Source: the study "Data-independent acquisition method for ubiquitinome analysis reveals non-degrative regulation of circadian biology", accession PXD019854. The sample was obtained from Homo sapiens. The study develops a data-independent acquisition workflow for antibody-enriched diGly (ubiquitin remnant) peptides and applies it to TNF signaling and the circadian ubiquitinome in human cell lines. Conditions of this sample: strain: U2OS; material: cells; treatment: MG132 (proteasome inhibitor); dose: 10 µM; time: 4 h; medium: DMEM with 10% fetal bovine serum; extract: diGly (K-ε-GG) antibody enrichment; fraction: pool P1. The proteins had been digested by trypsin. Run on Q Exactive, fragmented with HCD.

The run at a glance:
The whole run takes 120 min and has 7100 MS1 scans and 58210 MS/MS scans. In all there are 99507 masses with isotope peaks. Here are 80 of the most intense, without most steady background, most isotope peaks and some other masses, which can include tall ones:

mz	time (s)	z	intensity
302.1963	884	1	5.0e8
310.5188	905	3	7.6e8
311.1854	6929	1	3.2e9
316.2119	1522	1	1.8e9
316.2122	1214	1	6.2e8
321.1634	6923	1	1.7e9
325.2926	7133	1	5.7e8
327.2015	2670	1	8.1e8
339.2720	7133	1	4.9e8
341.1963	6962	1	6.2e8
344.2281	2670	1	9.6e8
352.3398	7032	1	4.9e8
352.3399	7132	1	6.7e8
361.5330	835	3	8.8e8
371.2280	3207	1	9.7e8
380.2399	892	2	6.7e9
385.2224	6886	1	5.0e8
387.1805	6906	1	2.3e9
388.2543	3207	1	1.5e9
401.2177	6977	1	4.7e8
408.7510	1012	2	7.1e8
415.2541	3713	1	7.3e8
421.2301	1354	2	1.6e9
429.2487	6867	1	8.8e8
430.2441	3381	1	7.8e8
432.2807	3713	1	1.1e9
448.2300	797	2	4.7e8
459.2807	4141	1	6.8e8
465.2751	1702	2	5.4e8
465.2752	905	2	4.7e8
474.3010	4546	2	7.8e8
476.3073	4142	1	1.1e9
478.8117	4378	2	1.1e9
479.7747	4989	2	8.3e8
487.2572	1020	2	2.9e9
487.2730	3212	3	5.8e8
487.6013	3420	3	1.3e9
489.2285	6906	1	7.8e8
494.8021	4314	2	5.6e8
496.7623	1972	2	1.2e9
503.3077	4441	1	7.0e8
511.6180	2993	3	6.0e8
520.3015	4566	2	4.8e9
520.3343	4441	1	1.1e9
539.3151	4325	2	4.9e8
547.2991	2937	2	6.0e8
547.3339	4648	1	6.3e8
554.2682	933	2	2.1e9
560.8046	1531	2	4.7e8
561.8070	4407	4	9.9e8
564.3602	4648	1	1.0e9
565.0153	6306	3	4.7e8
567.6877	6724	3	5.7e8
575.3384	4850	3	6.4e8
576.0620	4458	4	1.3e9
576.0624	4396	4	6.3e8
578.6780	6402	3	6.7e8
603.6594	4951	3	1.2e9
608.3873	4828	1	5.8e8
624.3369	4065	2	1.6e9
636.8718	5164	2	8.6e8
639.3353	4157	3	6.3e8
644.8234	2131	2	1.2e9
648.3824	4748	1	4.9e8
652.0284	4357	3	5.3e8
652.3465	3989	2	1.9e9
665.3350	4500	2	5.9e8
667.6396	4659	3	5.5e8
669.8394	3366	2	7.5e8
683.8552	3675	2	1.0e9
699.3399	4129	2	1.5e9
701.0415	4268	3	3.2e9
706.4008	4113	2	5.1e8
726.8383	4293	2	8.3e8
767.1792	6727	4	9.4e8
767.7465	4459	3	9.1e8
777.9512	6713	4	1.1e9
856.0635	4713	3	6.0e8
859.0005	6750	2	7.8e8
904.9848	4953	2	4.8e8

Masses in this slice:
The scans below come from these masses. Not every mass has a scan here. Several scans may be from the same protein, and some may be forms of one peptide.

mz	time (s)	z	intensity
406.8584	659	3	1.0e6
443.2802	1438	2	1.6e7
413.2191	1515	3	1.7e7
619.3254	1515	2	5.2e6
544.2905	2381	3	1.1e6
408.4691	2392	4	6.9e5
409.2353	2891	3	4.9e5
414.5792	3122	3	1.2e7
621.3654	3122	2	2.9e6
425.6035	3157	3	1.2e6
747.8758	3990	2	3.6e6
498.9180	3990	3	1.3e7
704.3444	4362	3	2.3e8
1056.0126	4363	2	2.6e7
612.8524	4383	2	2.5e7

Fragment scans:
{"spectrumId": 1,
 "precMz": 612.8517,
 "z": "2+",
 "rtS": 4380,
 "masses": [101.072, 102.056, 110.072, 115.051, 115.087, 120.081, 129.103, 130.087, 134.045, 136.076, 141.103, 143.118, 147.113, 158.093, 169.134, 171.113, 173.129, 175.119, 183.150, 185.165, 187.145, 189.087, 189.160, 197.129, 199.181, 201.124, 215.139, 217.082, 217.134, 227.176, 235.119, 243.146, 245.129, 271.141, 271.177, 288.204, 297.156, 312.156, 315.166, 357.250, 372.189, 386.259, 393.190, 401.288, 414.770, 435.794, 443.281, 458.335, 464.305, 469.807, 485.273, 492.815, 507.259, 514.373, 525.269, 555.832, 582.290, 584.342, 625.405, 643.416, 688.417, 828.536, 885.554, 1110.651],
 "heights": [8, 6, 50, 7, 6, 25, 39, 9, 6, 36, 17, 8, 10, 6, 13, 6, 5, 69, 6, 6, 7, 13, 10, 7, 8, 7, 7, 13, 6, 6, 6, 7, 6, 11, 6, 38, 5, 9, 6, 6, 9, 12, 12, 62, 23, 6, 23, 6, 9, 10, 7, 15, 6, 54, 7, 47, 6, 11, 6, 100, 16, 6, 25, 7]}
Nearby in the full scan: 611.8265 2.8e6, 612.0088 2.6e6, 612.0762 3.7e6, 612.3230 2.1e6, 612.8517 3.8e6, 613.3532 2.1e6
Fragment ions: 175.119 [y1 +R], 288.204 [y2 +L], 401.288 [y3 +L], 514.373 [y4 +I], 643.416 [y5 +E], 885.554 [y6 +K[GG]], 443.281 [y6²⁺], 492.815 [y7²⁺ +V], 582.290 [b4], 158.093 [y1-NH3], 271.177 [y2-NH3], 625.405 [y5-H2O], 312.156 [a3], 199.181 [int(IL-CO)], 227.176 [int(IL)], 372.189 [int(K[GG]E)], 485.273 [int(K[GG]EI)], 584.342 [int(VK[GG]EI)], 101.072 [immonium Q], 102.056 [immonium E]
Peptide candidates:
#1 [Gln->pyro-Glu]-QEVK[GG]EILLR [0.99]
Protein: Ferroptosis suppressor protein 1 (AIFM2, Q9BRQ8)

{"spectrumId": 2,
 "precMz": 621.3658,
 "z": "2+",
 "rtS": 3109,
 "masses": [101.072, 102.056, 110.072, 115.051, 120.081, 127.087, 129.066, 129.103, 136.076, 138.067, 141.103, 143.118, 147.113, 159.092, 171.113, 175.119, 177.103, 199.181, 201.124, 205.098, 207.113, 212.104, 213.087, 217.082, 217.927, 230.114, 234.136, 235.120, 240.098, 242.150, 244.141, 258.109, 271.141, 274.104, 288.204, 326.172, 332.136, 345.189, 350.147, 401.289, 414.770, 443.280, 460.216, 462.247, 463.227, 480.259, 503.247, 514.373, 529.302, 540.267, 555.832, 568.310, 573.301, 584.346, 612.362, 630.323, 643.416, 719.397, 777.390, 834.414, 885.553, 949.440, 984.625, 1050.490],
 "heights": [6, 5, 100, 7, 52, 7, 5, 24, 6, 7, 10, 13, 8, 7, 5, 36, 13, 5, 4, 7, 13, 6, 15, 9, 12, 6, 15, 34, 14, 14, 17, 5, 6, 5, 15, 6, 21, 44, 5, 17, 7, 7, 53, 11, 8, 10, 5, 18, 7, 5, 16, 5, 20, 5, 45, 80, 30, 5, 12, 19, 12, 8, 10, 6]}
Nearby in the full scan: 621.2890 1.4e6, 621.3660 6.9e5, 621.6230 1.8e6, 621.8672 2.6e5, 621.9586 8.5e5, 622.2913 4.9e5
Compared with scan 1, this peptide measures about 17.03 Da heavier. The peaks in common include scan 1's y1, y2, y3, y4, y5, y6 and y6²⁺.
Fragment ions: 175.119 [y1 +R], 288.204 [y2 +L], 401.289 [y3 +L], 514.373 [y4 +I], 643.416 [y5 +E], 885.553 [y6 +K[GG]], 443.280 [y6²⁺], 984.625 [y7 +V], 258.109 [b2 +QE], 240.098 [b2-H2O], 101.072 [a1], 230.114 [a2], 612.362 [parent-H2O²⁺], 584.346 [int(VK[GG]EI)], 102.056 [immonium E]
Peptide candidates:
#1 QEVK[GG]EILLR [0.99]
Protein: Ferroptosis suppressor protein 1 (AIFM2, Q9BRQ8)

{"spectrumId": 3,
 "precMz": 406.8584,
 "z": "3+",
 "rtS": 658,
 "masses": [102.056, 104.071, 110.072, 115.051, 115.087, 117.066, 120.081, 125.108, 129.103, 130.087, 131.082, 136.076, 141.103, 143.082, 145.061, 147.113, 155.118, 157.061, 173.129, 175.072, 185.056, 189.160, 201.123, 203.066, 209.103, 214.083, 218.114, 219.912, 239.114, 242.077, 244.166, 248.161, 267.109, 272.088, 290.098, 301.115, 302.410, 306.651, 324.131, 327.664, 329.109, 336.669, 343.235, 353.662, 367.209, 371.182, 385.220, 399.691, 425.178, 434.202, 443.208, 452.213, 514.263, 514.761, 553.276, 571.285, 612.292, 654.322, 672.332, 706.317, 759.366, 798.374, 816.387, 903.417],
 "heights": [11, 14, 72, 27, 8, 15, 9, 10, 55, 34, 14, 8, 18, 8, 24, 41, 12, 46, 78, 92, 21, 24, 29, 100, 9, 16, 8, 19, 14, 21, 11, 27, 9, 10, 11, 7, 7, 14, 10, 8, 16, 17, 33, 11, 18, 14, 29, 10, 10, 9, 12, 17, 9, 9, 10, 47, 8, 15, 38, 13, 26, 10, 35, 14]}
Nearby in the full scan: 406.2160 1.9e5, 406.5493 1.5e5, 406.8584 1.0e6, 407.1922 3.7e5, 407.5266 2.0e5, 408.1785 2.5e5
Fragment ions: 147.113 [y1 +K], 248.161 [y2 +T], 385.220 [y3 +H], 514.263 [y4 +E], 571.285 [y5 +G], 672.332 [y6 +T], 336.669 [y6²⁺], 759.366 [y7 +S], 816.387 [y8 +G], 903.417 [y9 +S], 452.213 [y9²⁺], 201.123 [b2 +LS], 129.103 [y1-H2O], 130.087 [y1-NH3], 367.209 [y3-H2O], 553.276 [y5-H2O], 654.322 [y6-H2O], 327.664 [y6-H2O²⁺], 371.182 [y7-H2O²⁺], 798.374 [y8-H2O], 399.691 [y8-H2O²⁺], 443.208 [y9-H2O²⁺], 173.129 [a2], 117.066 [int(SG-CO)], 145.061 [int(SG)], 175.072 [int(SD-CO)], 185.056 [int(SD-H2O)], 203.066 [int(SD)], 239.114 [int(HT)], 267.109 [int(EH)], 272.088 [int(SDS-H2O)], 290.098 [int(SDS)], 324.131 [int(GEH)], 425.178 [int(TGEH)], 102.056 [immonium E], 110.072 [immonium H]
Peptide candidates:
#1 LSDSGSTGEHTK [0.99]
Protein: Amino acid transporter heavy chain SLC3A2 (SLC3A2, P08195)

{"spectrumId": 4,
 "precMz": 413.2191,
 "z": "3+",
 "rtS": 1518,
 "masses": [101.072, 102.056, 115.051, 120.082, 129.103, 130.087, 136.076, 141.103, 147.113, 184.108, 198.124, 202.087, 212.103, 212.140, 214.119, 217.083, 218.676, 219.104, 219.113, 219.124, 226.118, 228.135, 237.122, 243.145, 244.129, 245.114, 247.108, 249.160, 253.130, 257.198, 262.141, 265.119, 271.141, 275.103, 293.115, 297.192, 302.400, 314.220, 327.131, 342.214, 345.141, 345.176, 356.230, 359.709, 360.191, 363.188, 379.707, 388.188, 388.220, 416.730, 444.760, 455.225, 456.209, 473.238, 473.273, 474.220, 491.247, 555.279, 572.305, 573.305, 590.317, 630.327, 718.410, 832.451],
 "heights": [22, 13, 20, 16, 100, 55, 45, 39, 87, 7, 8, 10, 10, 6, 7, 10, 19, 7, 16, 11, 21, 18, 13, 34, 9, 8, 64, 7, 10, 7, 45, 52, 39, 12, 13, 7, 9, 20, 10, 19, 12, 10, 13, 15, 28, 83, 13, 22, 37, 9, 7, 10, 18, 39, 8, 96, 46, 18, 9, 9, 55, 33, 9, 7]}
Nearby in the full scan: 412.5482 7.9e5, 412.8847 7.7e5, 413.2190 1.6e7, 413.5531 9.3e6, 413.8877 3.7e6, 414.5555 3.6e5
Fragment ions: 147.113 [y1 +K], 262.141 [y2 +D], 363.188 [y3 +T], 491.247 [y4 +Q], 590.317 [y5 +V], 832.451 [y6 +K[GG]], 416.730 [y6²⁺], 473.273 [y7²⁺ +I], 293.115 [b2 +EY], 129.103 [y1-H2O], 130.087 [y1-NH3], 244.129 [y2-H2O], 245.114 [y2-NH3], 345.176 [y3-H2O], 473.238 [y4-H2O], 474.220 [y4-NH3], 237.122 [y4-H2O²⁺], 572.305 [y5-H2O], 275.103 [b2-H2O], 388.188 [b3-H2O], 630.327 [b4-H2O], 102.056 [a1], 265.119 [a2], 217.083 [int(TD)], 228.135 [int(VQ)], 314.220 [int(K[GG]V-CO)], 327.131 [int(QTD-H2O)], 342.214 [int(K[GG]V)], 345.141 [int(QTD)], 356.230 [int(IK[GG])], 101.072 [immonium Q], 136.076 [immonium Y]
Peptide candidates:
#1 EYIK[GG]VQTDK [0.99]
Protein: Ferroptosis suppressor protein 1 (AIFM2, Q9BRQ8)

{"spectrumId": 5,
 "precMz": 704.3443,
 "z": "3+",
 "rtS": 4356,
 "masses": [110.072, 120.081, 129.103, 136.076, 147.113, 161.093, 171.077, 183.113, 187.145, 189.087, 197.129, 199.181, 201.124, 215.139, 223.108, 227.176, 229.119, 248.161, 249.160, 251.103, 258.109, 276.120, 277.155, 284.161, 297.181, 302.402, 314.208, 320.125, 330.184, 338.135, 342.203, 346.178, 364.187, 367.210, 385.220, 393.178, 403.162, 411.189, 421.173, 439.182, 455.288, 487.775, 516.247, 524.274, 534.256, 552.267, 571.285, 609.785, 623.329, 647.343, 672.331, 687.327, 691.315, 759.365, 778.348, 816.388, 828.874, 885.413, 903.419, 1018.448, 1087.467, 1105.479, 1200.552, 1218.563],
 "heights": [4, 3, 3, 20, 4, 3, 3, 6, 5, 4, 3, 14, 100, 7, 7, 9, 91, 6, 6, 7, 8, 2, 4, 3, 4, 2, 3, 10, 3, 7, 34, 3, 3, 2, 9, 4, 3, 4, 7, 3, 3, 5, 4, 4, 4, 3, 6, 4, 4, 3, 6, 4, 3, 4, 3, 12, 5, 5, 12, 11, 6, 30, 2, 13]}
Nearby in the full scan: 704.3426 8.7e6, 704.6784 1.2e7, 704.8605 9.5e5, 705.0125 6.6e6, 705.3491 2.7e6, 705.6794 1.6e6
Relative to scan 3, this peptide measures about 892.46 Da heavier. Recurring here: scan 3's y1, y2, y3, y5, y6, y7, y8 and y9.
Fragment ions: 147.113 [y1 +K], 248.161 [y2 +T], 385.220 [y3 +H], 571.285 [y5 +GE], 672.331 [y6 +T], 759.365 [y7 +S], 816.388 [y8 +G], 903.419 [y9 +S], 1018.448 [y10 +D], 1105.479 [y11 +S], 1218.563 [y12 +L], 609.785 [y12²⁺], 691.315 [y13²⁺ +Y], 778.348 [y15²⁺ +SS], 828.874 [y16²⁺ +T], 885.413 [y17²⁺ +L], 229.119 [b2 +DL], 342.203 [b3 +L], 455.288 [b4 +L], 129.103 [y1-H2O], 367.210 [y3-H2O], 1087.467 [y11-H2O], 1200.552 [y12-H2O], 201.124 [a2], 314.208 [a3], 161.093 [int(TS-CO)], 171.077 [int(TS-H2O)], 187.145 [int(LT-CO)], 189.087 [int(TS)], 197.129 [int(LT-H2O)], 199.181 [int(LL-CO)], 215.139 [int(LT)], 223.108 [int(SY-CO)], 227.176 [int(LL)], 249.160 [int(YL-CO)], 251.103 [int(SY)], 258.109 [int(TSS-H2O)], 276.120 [int(TSS)], 277.155 [int(YL)], 320.125 [int(SSY-H2O)], 338.135 [int(SSY)], 346.178 [int(SYL-H2O)], 364.187 [int(SYL)], 439.182 [int(TSSY)], 110.072 [immonium H], 136.076 [immonium Y]
Peptide candidates:
#1 DLLLTSSYLSDSGSTGEHTK [0.99]
Protein: Amino acid transporter heavy chain SLC3A2 (SLC3A2, P08195)

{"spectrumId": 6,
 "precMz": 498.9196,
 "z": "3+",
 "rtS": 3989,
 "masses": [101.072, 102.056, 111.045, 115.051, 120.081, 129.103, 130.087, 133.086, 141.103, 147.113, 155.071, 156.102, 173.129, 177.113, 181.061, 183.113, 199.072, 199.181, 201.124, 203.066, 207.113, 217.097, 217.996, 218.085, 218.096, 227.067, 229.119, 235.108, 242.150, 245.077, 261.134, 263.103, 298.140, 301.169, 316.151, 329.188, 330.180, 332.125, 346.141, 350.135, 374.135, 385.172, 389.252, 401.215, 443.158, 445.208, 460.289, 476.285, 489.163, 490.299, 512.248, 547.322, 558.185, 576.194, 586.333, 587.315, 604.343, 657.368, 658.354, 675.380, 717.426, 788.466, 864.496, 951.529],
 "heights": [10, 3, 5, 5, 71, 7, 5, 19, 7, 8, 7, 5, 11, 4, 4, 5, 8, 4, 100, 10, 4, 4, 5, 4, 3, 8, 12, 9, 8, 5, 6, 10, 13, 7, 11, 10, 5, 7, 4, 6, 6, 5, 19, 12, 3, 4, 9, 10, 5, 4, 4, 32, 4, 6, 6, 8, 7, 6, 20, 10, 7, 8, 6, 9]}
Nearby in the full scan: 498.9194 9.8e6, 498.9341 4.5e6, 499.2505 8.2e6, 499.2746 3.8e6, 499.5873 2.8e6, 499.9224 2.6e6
Fragment ions: 147.113 [y1 +K], 389.252 [y2 +K[GG]], 460.289 [y3 +A], 547.322 [y4 +S], 675.380 [y5 +Q], 788.466 [y6 +L], 245.077 [b2 +ED], 129.103 [y1-H2O], 130.087 [y1-NH3], 657.368 [y5-H2O], 658.354 [y5-NH3], 329.188 [y5-H2O²⁺], 227.067 [b2-H2O], 374.135 [b3-H2O], 489.163 [b4-H2O], 576.194 [b5-H2O], 102.056 [a1], 298.140 [int(DSL-H2O)], 316.151 [int(DSL)], 332.125 [int(FDS-H2O)], 350.135 [int(FDS)], 401.215 [int(SAK[GG])], 101.072 [immonium Q], 120.081 [immonium F]
Peptide candidates:
#1 EDFDSLLQSAK[GG]K [0.99]
Protein: Amino acid transporter heavy chain SLC3A2 (SLC3A2, P08195)

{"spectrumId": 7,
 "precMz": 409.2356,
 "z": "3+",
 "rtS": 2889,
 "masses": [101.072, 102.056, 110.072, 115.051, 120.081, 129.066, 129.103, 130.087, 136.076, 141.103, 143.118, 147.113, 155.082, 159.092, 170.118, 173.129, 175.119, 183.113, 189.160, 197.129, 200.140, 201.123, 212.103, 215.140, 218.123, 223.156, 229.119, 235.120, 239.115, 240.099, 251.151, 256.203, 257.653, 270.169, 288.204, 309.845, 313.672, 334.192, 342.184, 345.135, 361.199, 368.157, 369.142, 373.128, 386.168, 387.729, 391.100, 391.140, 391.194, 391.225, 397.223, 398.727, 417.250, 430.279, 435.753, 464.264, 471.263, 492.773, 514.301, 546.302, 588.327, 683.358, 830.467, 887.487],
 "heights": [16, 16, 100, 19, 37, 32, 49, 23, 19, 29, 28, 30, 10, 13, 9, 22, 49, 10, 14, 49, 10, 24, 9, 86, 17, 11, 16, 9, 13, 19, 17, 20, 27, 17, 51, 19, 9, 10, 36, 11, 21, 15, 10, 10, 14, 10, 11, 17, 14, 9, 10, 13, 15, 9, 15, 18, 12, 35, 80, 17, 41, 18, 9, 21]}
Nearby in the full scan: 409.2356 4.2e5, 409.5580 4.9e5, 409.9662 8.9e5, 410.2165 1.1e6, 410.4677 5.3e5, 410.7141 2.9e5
Fragment ions: 175.119 [y1 +R], 288.204 [y2 +L], 417.250 [y3 +E], 514.301 [y4 +P], 257.653 [y4²⁺], 229.119 [b2 +LD], 201.123 [a2], 101.072 [immonium Q], 102.056 [immonium E]
Peptide candidates:
#1 LDQK[GG]LPELR [0.99]
Protein: 1-aminocyclopropane-1-carboxylate synthase-like protein 1 (ACCS, Q96QU6)

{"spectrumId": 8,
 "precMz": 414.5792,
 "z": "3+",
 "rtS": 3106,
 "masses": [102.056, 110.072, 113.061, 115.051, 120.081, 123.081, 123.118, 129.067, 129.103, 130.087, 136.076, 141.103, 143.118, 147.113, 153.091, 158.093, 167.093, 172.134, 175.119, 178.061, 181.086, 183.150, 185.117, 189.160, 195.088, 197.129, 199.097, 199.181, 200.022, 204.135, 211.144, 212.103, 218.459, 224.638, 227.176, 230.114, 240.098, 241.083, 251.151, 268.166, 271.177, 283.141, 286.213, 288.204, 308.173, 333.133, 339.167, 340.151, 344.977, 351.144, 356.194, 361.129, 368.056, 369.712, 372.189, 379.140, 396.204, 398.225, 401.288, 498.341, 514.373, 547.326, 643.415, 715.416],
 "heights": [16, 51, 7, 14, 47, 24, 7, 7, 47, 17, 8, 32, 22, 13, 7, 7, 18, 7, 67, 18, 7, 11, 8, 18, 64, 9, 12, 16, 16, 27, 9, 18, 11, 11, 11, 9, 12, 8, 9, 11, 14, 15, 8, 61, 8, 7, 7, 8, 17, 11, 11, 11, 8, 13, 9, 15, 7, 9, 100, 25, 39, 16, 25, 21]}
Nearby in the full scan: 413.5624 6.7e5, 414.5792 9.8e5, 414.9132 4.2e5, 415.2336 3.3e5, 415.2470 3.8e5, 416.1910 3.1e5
The same neutral mass as scan 2, in a different charge state and at about the same time. Recurring here: scan 2's y1, y2, y3, y4 and y5.
Fragment ions: 175.119 [y1 +R], 288.204 [y2 +L], 401.288 [y3 +L], 514.373 [y4 +I], 643.415 [y5 +E], 158.093 [y1-NH3], 271.177 [y2-NH3], 240.098 [b2-H2O], 241.083 [b2-NH3], 339.167 [b3-H2O], 340.151 [b3-NH3], 230.114 [a2], 102.056 [immonium E]
Peptide candidates:
#1 QEVK[GG]EILLR [0.99]
Protein: Ferroptosis suppressor protein 1 (AIFM2, Q9BRQ8)

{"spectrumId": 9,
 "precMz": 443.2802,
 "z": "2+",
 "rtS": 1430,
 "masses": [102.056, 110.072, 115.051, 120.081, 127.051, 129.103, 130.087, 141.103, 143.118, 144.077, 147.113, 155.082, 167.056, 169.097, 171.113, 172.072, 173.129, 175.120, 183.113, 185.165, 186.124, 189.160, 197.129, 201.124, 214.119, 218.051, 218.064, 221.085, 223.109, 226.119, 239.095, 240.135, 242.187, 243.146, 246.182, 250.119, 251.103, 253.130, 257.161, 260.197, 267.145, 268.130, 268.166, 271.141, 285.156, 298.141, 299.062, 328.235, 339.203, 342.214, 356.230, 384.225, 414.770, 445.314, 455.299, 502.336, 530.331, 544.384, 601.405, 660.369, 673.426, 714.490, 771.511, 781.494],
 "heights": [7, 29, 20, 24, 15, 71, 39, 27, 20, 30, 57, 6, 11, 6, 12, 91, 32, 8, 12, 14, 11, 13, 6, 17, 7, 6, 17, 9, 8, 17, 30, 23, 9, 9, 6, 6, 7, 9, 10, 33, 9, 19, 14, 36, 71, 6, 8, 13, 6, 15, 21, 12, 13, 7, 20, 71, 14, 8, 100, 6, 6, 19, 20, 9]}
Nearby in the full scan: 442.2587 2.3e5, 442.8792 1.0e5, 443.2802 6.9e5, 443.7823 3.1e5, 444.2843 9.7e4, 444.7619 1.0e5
Fragment ions: 147.113 [y1 +K], 260.197 [y2 +I], 502.336 [y3 +K[GG]], 601.405 [y4 +V], 714.490 [y5 +L], 771.511 [y6 +G], 172.072 [b2 +NG], 285.156 [b3 +L], 384.225 [b4 +V], 129.103 [y1-H2O], 130.087 [y1-NH3], 242.187 [y2-H2O], 267.145 [b3-H2O], 268.130 [b3-NH3], 144.077 [a2], 257.161 [a3], 356.230 [a4], 143.118 [int(GL-CO)], 171.113 [int(GL)], 342.214 [int(VK[GG])], 455.299 [int(LVK[GG])]
Peptide candidates:
#1 NGLVK[GG]IK [0.99]
Protein: Amino acid transporter heavy chain SLC3A2 (SLC3A2, P08195)

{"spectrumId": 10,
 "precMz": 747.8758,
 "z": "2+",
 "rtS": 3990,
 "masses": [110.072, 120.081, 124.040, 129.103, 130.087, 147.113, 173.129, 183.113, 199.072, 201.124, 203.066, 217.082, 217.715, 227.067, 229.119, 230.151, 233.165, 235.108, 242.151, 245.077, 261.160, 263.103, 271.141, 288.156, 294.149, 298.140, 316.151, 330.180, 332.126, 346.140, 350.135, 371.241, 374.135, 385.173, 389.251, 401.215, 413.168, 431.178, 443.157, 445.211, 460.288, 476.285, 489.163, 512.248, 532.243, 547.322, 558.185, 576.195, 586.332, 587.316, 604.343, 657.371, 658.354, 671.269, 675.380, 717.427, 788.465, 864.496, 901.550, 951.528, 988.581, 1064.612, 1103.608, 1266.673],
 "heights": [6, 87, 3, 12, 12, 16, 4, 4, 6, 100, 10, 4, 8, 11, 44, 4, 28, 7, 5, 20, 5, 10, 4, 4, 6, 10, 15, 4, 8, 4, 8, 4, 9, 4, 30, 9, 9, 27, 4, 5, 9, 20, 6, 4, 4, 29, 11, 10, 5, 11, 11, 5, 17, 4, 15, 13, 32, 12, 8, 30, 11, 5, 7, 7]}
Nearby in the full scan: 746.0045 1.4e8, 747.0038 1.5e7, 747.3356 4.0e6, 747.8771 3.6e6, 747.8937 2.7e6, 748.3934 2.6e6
The same neutral mass as scan 6, in a different charge state and at about the same time. The peaks in common include scan 6's b2, y1, y2, y3, y4, y5 and y6.
Fragment ions: 147.113 [y1 +K], 389.251 [y2 +K[GG]], 460.288 [y3 +A], 547.322 [y4 +S], 675.380 [y5 +Q], 788.465 [y6 +L], 901.550 [y7 +L], 988.581 [y8 +S], 1103.608 [y9 +D], 245.077 [b2 +ED], 129.103 [y1-H2O], 130.087 [y1-NH3], 371.241 [y2-H2O], 657.371 [y5-H2O], 658.354 [y5-NH3], 227.067 [b2-H2O], 374.135 [b3-H2O], 489.163 [b4-H2O], 576.195 [b5-H2O], 217.082 [a2], 298.140 [int(DSL-H2O)], 316.151 [int(DSL)], 332.126 [int(FDS-H2O)], 350.135 [int(FDS)], 401.215 [int(SAK[GG])], 120.081 [immonium F]
Peptide candidates:
#1 EDFDSLLQSAK[GG]K [0.99]
Protein: Amino acid transporter heavy chain SLC3A2 (SLC3A2, P08195)

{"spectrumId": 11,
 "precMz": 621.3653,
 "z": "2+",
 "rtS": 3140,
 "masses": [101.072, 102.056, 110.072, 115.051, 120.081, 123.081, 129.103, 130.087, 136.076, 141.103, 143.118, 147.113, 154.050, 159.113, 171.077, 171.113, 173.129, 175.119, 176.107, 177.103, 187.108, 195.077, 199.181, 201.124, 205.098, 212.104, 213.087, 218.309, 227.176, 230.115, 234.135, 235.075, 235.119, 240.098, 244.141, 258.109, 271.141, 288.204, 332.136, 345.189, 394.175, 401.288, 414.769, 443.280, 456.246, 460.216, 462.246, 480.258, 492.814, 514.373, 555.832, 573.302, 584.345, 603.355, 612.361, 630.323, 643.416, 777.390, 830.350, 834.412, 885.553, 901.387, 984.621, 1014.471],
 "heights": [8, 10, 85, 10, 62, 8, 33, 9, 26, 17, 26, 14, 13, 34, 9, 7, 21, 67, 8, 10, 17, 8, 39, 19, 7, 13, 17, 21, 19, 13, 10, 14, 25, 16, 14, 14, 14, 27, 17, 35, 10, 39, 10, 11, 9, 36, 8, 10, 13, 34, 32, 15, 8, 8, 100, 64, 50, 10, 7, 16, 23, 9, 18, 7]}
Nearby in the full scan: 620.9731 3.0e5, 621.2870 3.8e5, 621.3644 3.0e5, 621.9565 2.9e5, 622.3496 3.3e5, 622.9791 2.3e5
Same neutral mass as scan 8, at another charge. The peaks in common include that scan's y1, y2, y3, y4 and y5.
Fragment ions: 175.119 [y1 +R], 288.204 [y2 +L], 401.288 [y3 +L], 514.373 [y4 +I], 643.416 [y5 +E], 885.553 [y6 +K[GG]], 443.280 [y6²⁺], 984.621 [y7 +V], 492.814 [y7²⁺], 258.109 [b2 +QE], 240.098 [b2-H2O], 101.072 [a1], 230.115 [a2], 612.361 [parent-H2O²⁺], 584.345 [int(VK[GG]EI)], 102.056 [immonium E]
Peptide candidates:
#1 QEVK[GG]EILLR [0.99]
Protein: Ferroptosis suppressor protein 1 (AIFM2, Q9BRQ8)

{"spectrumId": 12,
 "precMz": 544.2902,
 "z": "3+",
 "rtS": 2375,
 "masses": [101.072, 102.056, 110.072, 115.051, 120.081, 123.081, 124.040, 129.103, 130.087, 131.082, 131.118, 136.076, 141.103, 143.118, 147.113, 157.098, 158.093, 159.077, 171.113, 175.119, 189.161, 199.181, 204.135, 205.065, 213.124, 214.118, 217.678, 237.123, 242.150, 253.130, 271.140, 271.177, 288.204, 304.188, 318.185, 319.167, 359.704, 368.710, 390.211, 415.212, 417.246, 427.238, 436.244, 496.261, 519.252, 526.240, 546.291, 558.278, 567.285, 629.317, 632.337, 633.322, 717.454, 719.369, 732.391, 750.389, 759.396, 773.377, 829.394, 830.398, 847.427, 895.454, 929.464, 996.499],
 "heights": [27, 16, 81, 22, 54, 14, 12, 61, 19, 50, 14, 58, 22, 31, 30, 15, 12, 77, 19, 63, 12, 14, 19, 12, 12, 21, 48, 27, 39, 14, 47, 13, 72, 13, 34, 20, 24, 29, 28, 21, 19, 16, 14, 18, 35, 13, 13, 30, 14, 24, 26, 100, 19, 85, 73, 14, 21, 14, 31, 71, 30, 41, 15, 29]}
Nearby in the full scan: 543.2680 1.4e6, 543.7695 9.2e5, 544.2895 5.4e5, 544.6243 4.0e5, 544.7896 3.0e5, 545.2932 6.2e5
Fragment ions: 175.119 [y1 +R], 288.204 [y2 +L], 417.246 [y3 +E], 546.291 [y4 +E], 633.322 [y5 +S], 732.391 [y6 +V], 895.454 [y7 +Y], 996.499 [y8 +T], 567.285 [y9²⁺ +H], 759.396 [y12²⁺ +K[GG]AA], 318.185 [b5²⁺], 368.710 [b6²⁺ +T], 158.093 [y1-NH3], 271.177 [y2-NH3], 558.278 [y9-H2O²⁺], 629.317 [y11-H2O²⁺], 750.389 [y12-H2O²⁺], 359.704 [b6-H2O²⁺], 102.056 [immonium E], 110.072 [immonium H], 136.076 [immonium Y]
Peptide candidates:
#1 LK[GG]AAHTYVSEELR [0.99]
Protein: 1-aminocyclopropane-1-carboxylate synthase-like protein 1 (ACCS, Q96QU6)

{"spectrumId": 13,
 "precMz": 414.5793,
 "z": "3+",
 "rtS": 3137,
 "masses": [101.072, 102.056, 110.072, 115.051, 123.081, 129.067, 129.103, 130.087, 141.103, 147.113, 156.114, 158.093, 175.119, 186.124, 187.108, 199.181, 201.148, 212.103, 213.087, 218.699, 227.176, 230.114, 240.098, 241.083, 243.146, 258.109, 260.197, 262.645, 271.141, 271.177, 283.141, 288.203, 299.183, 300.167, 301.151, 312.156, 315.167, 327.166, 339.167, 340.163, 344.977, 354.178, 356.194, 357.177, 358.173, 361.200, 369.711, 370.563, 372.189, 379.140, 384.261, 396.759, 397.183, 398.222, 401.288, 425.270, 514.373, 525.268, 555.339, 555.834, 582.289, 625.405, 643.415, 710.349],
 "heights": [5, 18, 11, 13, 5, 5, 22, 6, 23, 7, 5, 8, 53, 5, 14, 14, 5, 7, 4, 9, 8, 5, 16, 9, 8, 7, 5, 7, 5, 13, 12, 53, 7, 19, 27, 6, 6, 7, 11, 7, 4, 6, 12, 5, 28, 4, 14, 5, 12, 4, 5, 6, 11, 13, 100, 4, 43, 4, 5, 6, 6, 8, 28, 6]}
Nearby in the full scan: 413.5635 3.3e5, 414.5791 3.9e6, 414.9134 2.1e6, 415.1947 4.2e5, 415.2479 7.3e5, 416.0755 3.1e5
Same neutral mass as scan 11, at another charge and at about the same time. The peaks in common include scan 11's b2, y1, y2, y3, y4 and y5.
Fragment ions: 175.119 [y1 +R], 288.203 [y2 +L], 401.288 [y3 +L], 201.148 [y3²⁺], 514.373 [y4 +I], 643.415 [y5 +E], 258.109 [b2 +QE], 357.177 [b3 +V], 158.093 [y1-NH3], 271.177 [y2-NH3], 384.261 [y3-NH3], 625.405 [y5-H2O], 240.098 [b2-H2O], 241.083 [b2-NH3], 339.167 [b3-H2O], 582.289 [b4-NH3], 710.349 [b5-H2O], 101.072 [a1], 230.114 [a2], 199.181 [int(IL-CO)], 227.176 [int(IL)], 354.178 [int(K[GG]E-H2O)], 372.189 [int(K[GG]E)], 102.056 [immonium E]
Peptide candidates:
#1 QEVK[GG]EILLR [0.99]
Protein: Ferroptosis suppressor protein 1 (AIFM2, Q9BRQ8)

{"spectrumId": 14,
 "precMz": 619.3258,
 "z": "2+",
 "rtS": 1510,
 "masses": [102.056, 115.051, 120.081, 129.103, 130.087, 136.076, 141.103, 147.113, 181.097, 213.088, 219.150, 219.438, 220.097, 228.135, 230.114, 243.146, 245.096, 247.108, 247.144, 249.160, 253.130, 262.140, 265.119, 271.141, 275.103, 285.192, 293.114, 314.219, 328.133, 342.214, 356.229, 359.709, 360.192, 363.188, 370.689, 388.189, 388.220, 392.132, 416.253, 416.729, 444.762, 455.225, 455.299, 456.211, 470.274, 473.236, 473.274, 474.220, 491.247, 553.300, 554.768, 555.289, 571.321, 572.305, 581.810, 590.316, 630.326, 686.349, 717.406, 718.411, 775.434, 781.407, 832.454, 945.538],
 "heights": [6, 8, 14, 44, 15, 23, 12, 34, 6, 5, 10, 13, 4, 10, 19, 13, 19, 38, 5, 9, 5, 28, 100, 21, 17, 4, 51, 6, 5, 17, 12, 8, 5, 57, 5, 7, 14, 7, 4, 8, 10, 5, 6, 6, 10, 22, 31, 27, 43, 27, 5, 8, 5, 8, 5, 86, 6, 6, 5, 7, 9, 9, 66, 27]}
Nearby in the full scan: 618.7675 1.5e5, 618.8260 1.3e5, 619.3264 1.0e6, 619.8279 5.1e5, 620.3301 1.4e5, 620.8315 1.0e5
Same neutral mass as scan 4, in a different charge state and at about the same time. The peaks in common include that scan's y1, y2, y3, y4, y5, y6, y6²⁺ and y7²⁺.
Fragment ions: 147.113 [y1 +K], 262.140 [y2 +D], 363.188 [y3 +T], 491.247 [y4 +Q], 590.316 [y5 +V], 832.454 [y6 +K[GG]], 416.729 [y6²⁺], 945.538 [y7 +I], 473.274 [y7²⁺], 293.114 [b2 +EY], 129.103 [y1-H2O], 130.087 [y1-NH3], 473.236 [y4-H2O], 474.220 [y4-NH3], 572.305 [y5-H2O], 275.103 [b2-H2O], 388.189 [b3-H2O], 630.326 [b4-H2O], 102.056 [a1], 265.119 [a2], 228.135 [int(VQ)], 230.114 [int(QT)], 314.219 [int(K[GG]V-CO)], 342.214 [int(K[GG]V)], 356.229 [int(IK[GG])], 455.299 [int(IK[GG]V)], 470.274 [int(K[GG]VQ)], 571.321 [int(K[GG]VQT)], 136.076 [immonium Y]
Peptide candidates:
#1 EYIK[GG]VQTDK [0.99]
Protein: Ferroptosis suppressor protein 1 (AIFM2, Q9BRQ8)

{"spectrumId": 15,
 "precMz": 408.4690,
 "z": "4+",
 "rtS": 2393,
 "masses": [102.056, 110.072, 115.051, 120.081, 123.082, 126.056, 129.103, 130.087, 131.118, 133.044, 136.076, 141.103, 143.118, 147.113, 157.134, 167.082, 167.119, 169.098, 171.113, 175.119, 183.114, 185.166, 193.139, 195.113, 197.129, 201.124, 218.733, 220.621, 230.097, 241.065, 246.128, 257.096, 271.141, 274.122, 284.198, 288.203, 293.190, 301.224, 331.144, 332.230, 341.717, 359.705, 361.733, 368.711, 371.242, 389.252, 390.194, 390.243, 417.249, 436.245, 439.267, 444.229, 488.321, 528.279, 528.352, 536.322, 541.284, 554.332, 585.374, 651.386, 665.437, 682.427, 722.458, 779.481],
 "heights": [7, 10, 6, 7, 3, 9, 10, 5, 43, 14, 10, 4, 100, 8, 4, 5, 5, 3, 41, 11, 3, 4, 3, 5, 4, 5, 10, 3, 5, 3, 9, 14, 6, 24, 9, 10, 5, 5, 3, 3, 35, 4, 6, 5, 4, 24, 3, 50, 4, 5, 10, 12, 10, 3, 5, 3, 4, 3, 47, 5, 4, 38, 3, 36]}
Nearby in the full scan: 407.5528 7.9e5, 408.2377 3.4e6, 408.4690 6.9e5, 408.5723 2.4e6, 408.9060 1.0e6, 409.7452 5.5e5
Same neutral mass as scan 12, in a different charge state and at about the same time. Recurring here: that scan's b6²⁺, y1, y2 and y3.
Fragment ions: 175.119 [y1 +R], 288.203 [y2 +L], 417.249 [y3 +E], 368.711 [b6²⁺], 528.279 [y4-H2O], 359.705 [b6-H2O²⁺], 102.056 [immonium E], 110.072 [immonium H], 136.076 [immonium Y]
Peptide candidates:
#1 LK[GG]AAHTYVSEELR [0.90]
Protein: 1-aminocyclopropane-1-carboxylate synthase-like protein 1 (ACCS, Q96QU6)

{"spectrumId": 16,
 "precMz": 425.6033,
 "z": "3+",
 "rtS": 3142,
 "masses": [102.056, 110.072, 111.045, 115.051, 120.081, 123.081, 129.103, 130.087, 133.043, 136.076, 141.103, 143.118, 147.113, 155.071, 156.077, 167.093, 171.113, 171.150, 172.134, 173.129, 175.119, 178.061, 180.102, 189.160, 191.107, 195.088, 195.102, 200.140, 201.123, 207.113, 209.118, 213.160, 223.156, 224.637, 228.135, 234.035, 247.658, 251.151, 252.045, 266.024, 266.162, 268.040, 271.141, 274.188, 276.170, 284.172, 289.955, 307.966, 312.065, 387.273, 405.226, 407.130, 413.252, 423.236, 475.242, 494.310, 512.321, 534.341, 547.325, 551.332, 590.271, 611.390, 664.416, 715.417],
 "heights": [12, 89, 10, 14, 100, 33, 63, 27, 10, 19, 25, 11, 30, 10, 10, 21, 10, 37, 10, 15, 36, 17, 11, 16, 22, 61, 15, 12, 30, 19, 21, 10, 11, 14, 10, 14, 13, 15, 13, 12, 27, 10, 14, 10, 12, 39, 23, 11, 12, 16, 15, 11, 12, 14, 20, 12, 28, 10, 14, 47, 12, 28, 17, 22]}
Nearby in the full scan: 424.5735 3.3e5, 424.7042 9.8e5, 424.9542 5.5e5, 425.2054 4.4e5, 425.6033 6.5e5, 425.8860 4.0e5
Fragment ions: 147.113 [y1 +K], 284.172 [y2 +H], 494.310 [y4 +PI], 247.658 [y4²⁺], 551.332 [y5 +G], 276.170 [y5²⁺], 664.416 [y6 +L], 512.321 [b4], 611.390 [b5 +V], 129.103 [y1-H2O], 130.087 [y1-NH3], 266.162 [y2-H2O], 405.226 [int(GPIH)], 413.252 [int(K[GG]GL)], 110.072 [immonium H]
Peptide candidates:
#1 VK[GG]GLVLGPIHK [0.99]
Protein: Amino acid transporter heavy chain SLC3A2 (SLC3A2, P08195)

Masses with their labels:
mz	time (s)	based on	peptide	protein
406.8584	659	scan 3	LSDSGSTGEHTK	SLC3A2
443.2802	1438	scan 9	NGLVK[GG]IK	SLC3A2
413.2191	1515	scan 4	EYIK[GG]VQTDK	AIFM2
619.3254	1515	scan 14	EYIK[GG]VQTDK	AIFM2
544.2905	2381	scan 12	LK[GG]AAHTYVSEELR	ACCS
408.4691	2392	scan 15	LK[GG]AAHTYVSEELR	ACCS
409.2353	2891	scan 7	LDQK[GG]LPELR	ACCS
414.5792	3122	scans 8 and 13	QEVK[GG]EILLR	AIFM2
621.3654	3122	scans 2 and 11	QEVK[GG]EILLR	AIFM2
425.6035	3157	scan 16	VK[GG]GLVLGPIHK	SLC3A2
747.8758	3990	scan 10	EDFDSLLQSAK[GG]K	SLC3A2
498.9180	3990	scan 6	EDFDSLLQSAK[GG]K	SLC3A2
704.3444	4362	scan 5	DLLLTSSYLSDSGSTGEHTK	SLC3A2
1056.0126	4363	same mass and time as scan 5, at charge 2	DLLLTSSYLSDSGSTGEHTK	SLC3A2
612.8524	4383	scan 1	[Gln->pyro-Glu]-QEVK[GG]EILLR	AIFM2

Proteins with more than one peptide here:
- Scans 1, 2, 4, 8, 11, 13 and 14: 2 peptides of Ferroptosis suppressor protein 1 (AIFM2, Q9BRQ8). These scans cover residues 190-198 and 222-230 of its 373 residues.
- Scans 3, 5, 6, 9, 10 and 16: 5 peptides of Amino acid transporter heavy chain SLC3A2 (SLC3A2, P08195). These scans cover residues 141-147, 256-266, 288-299 and 397-416 of its 630 residues.
- Scans 7, 12 and 15: 2 peptides of 1-aminocyclopropane-1-carboxylate synthase-like protein 1 (ACCS, Q96QU6). These scans cover residues 40-48 and 385-397 of its 501 residues.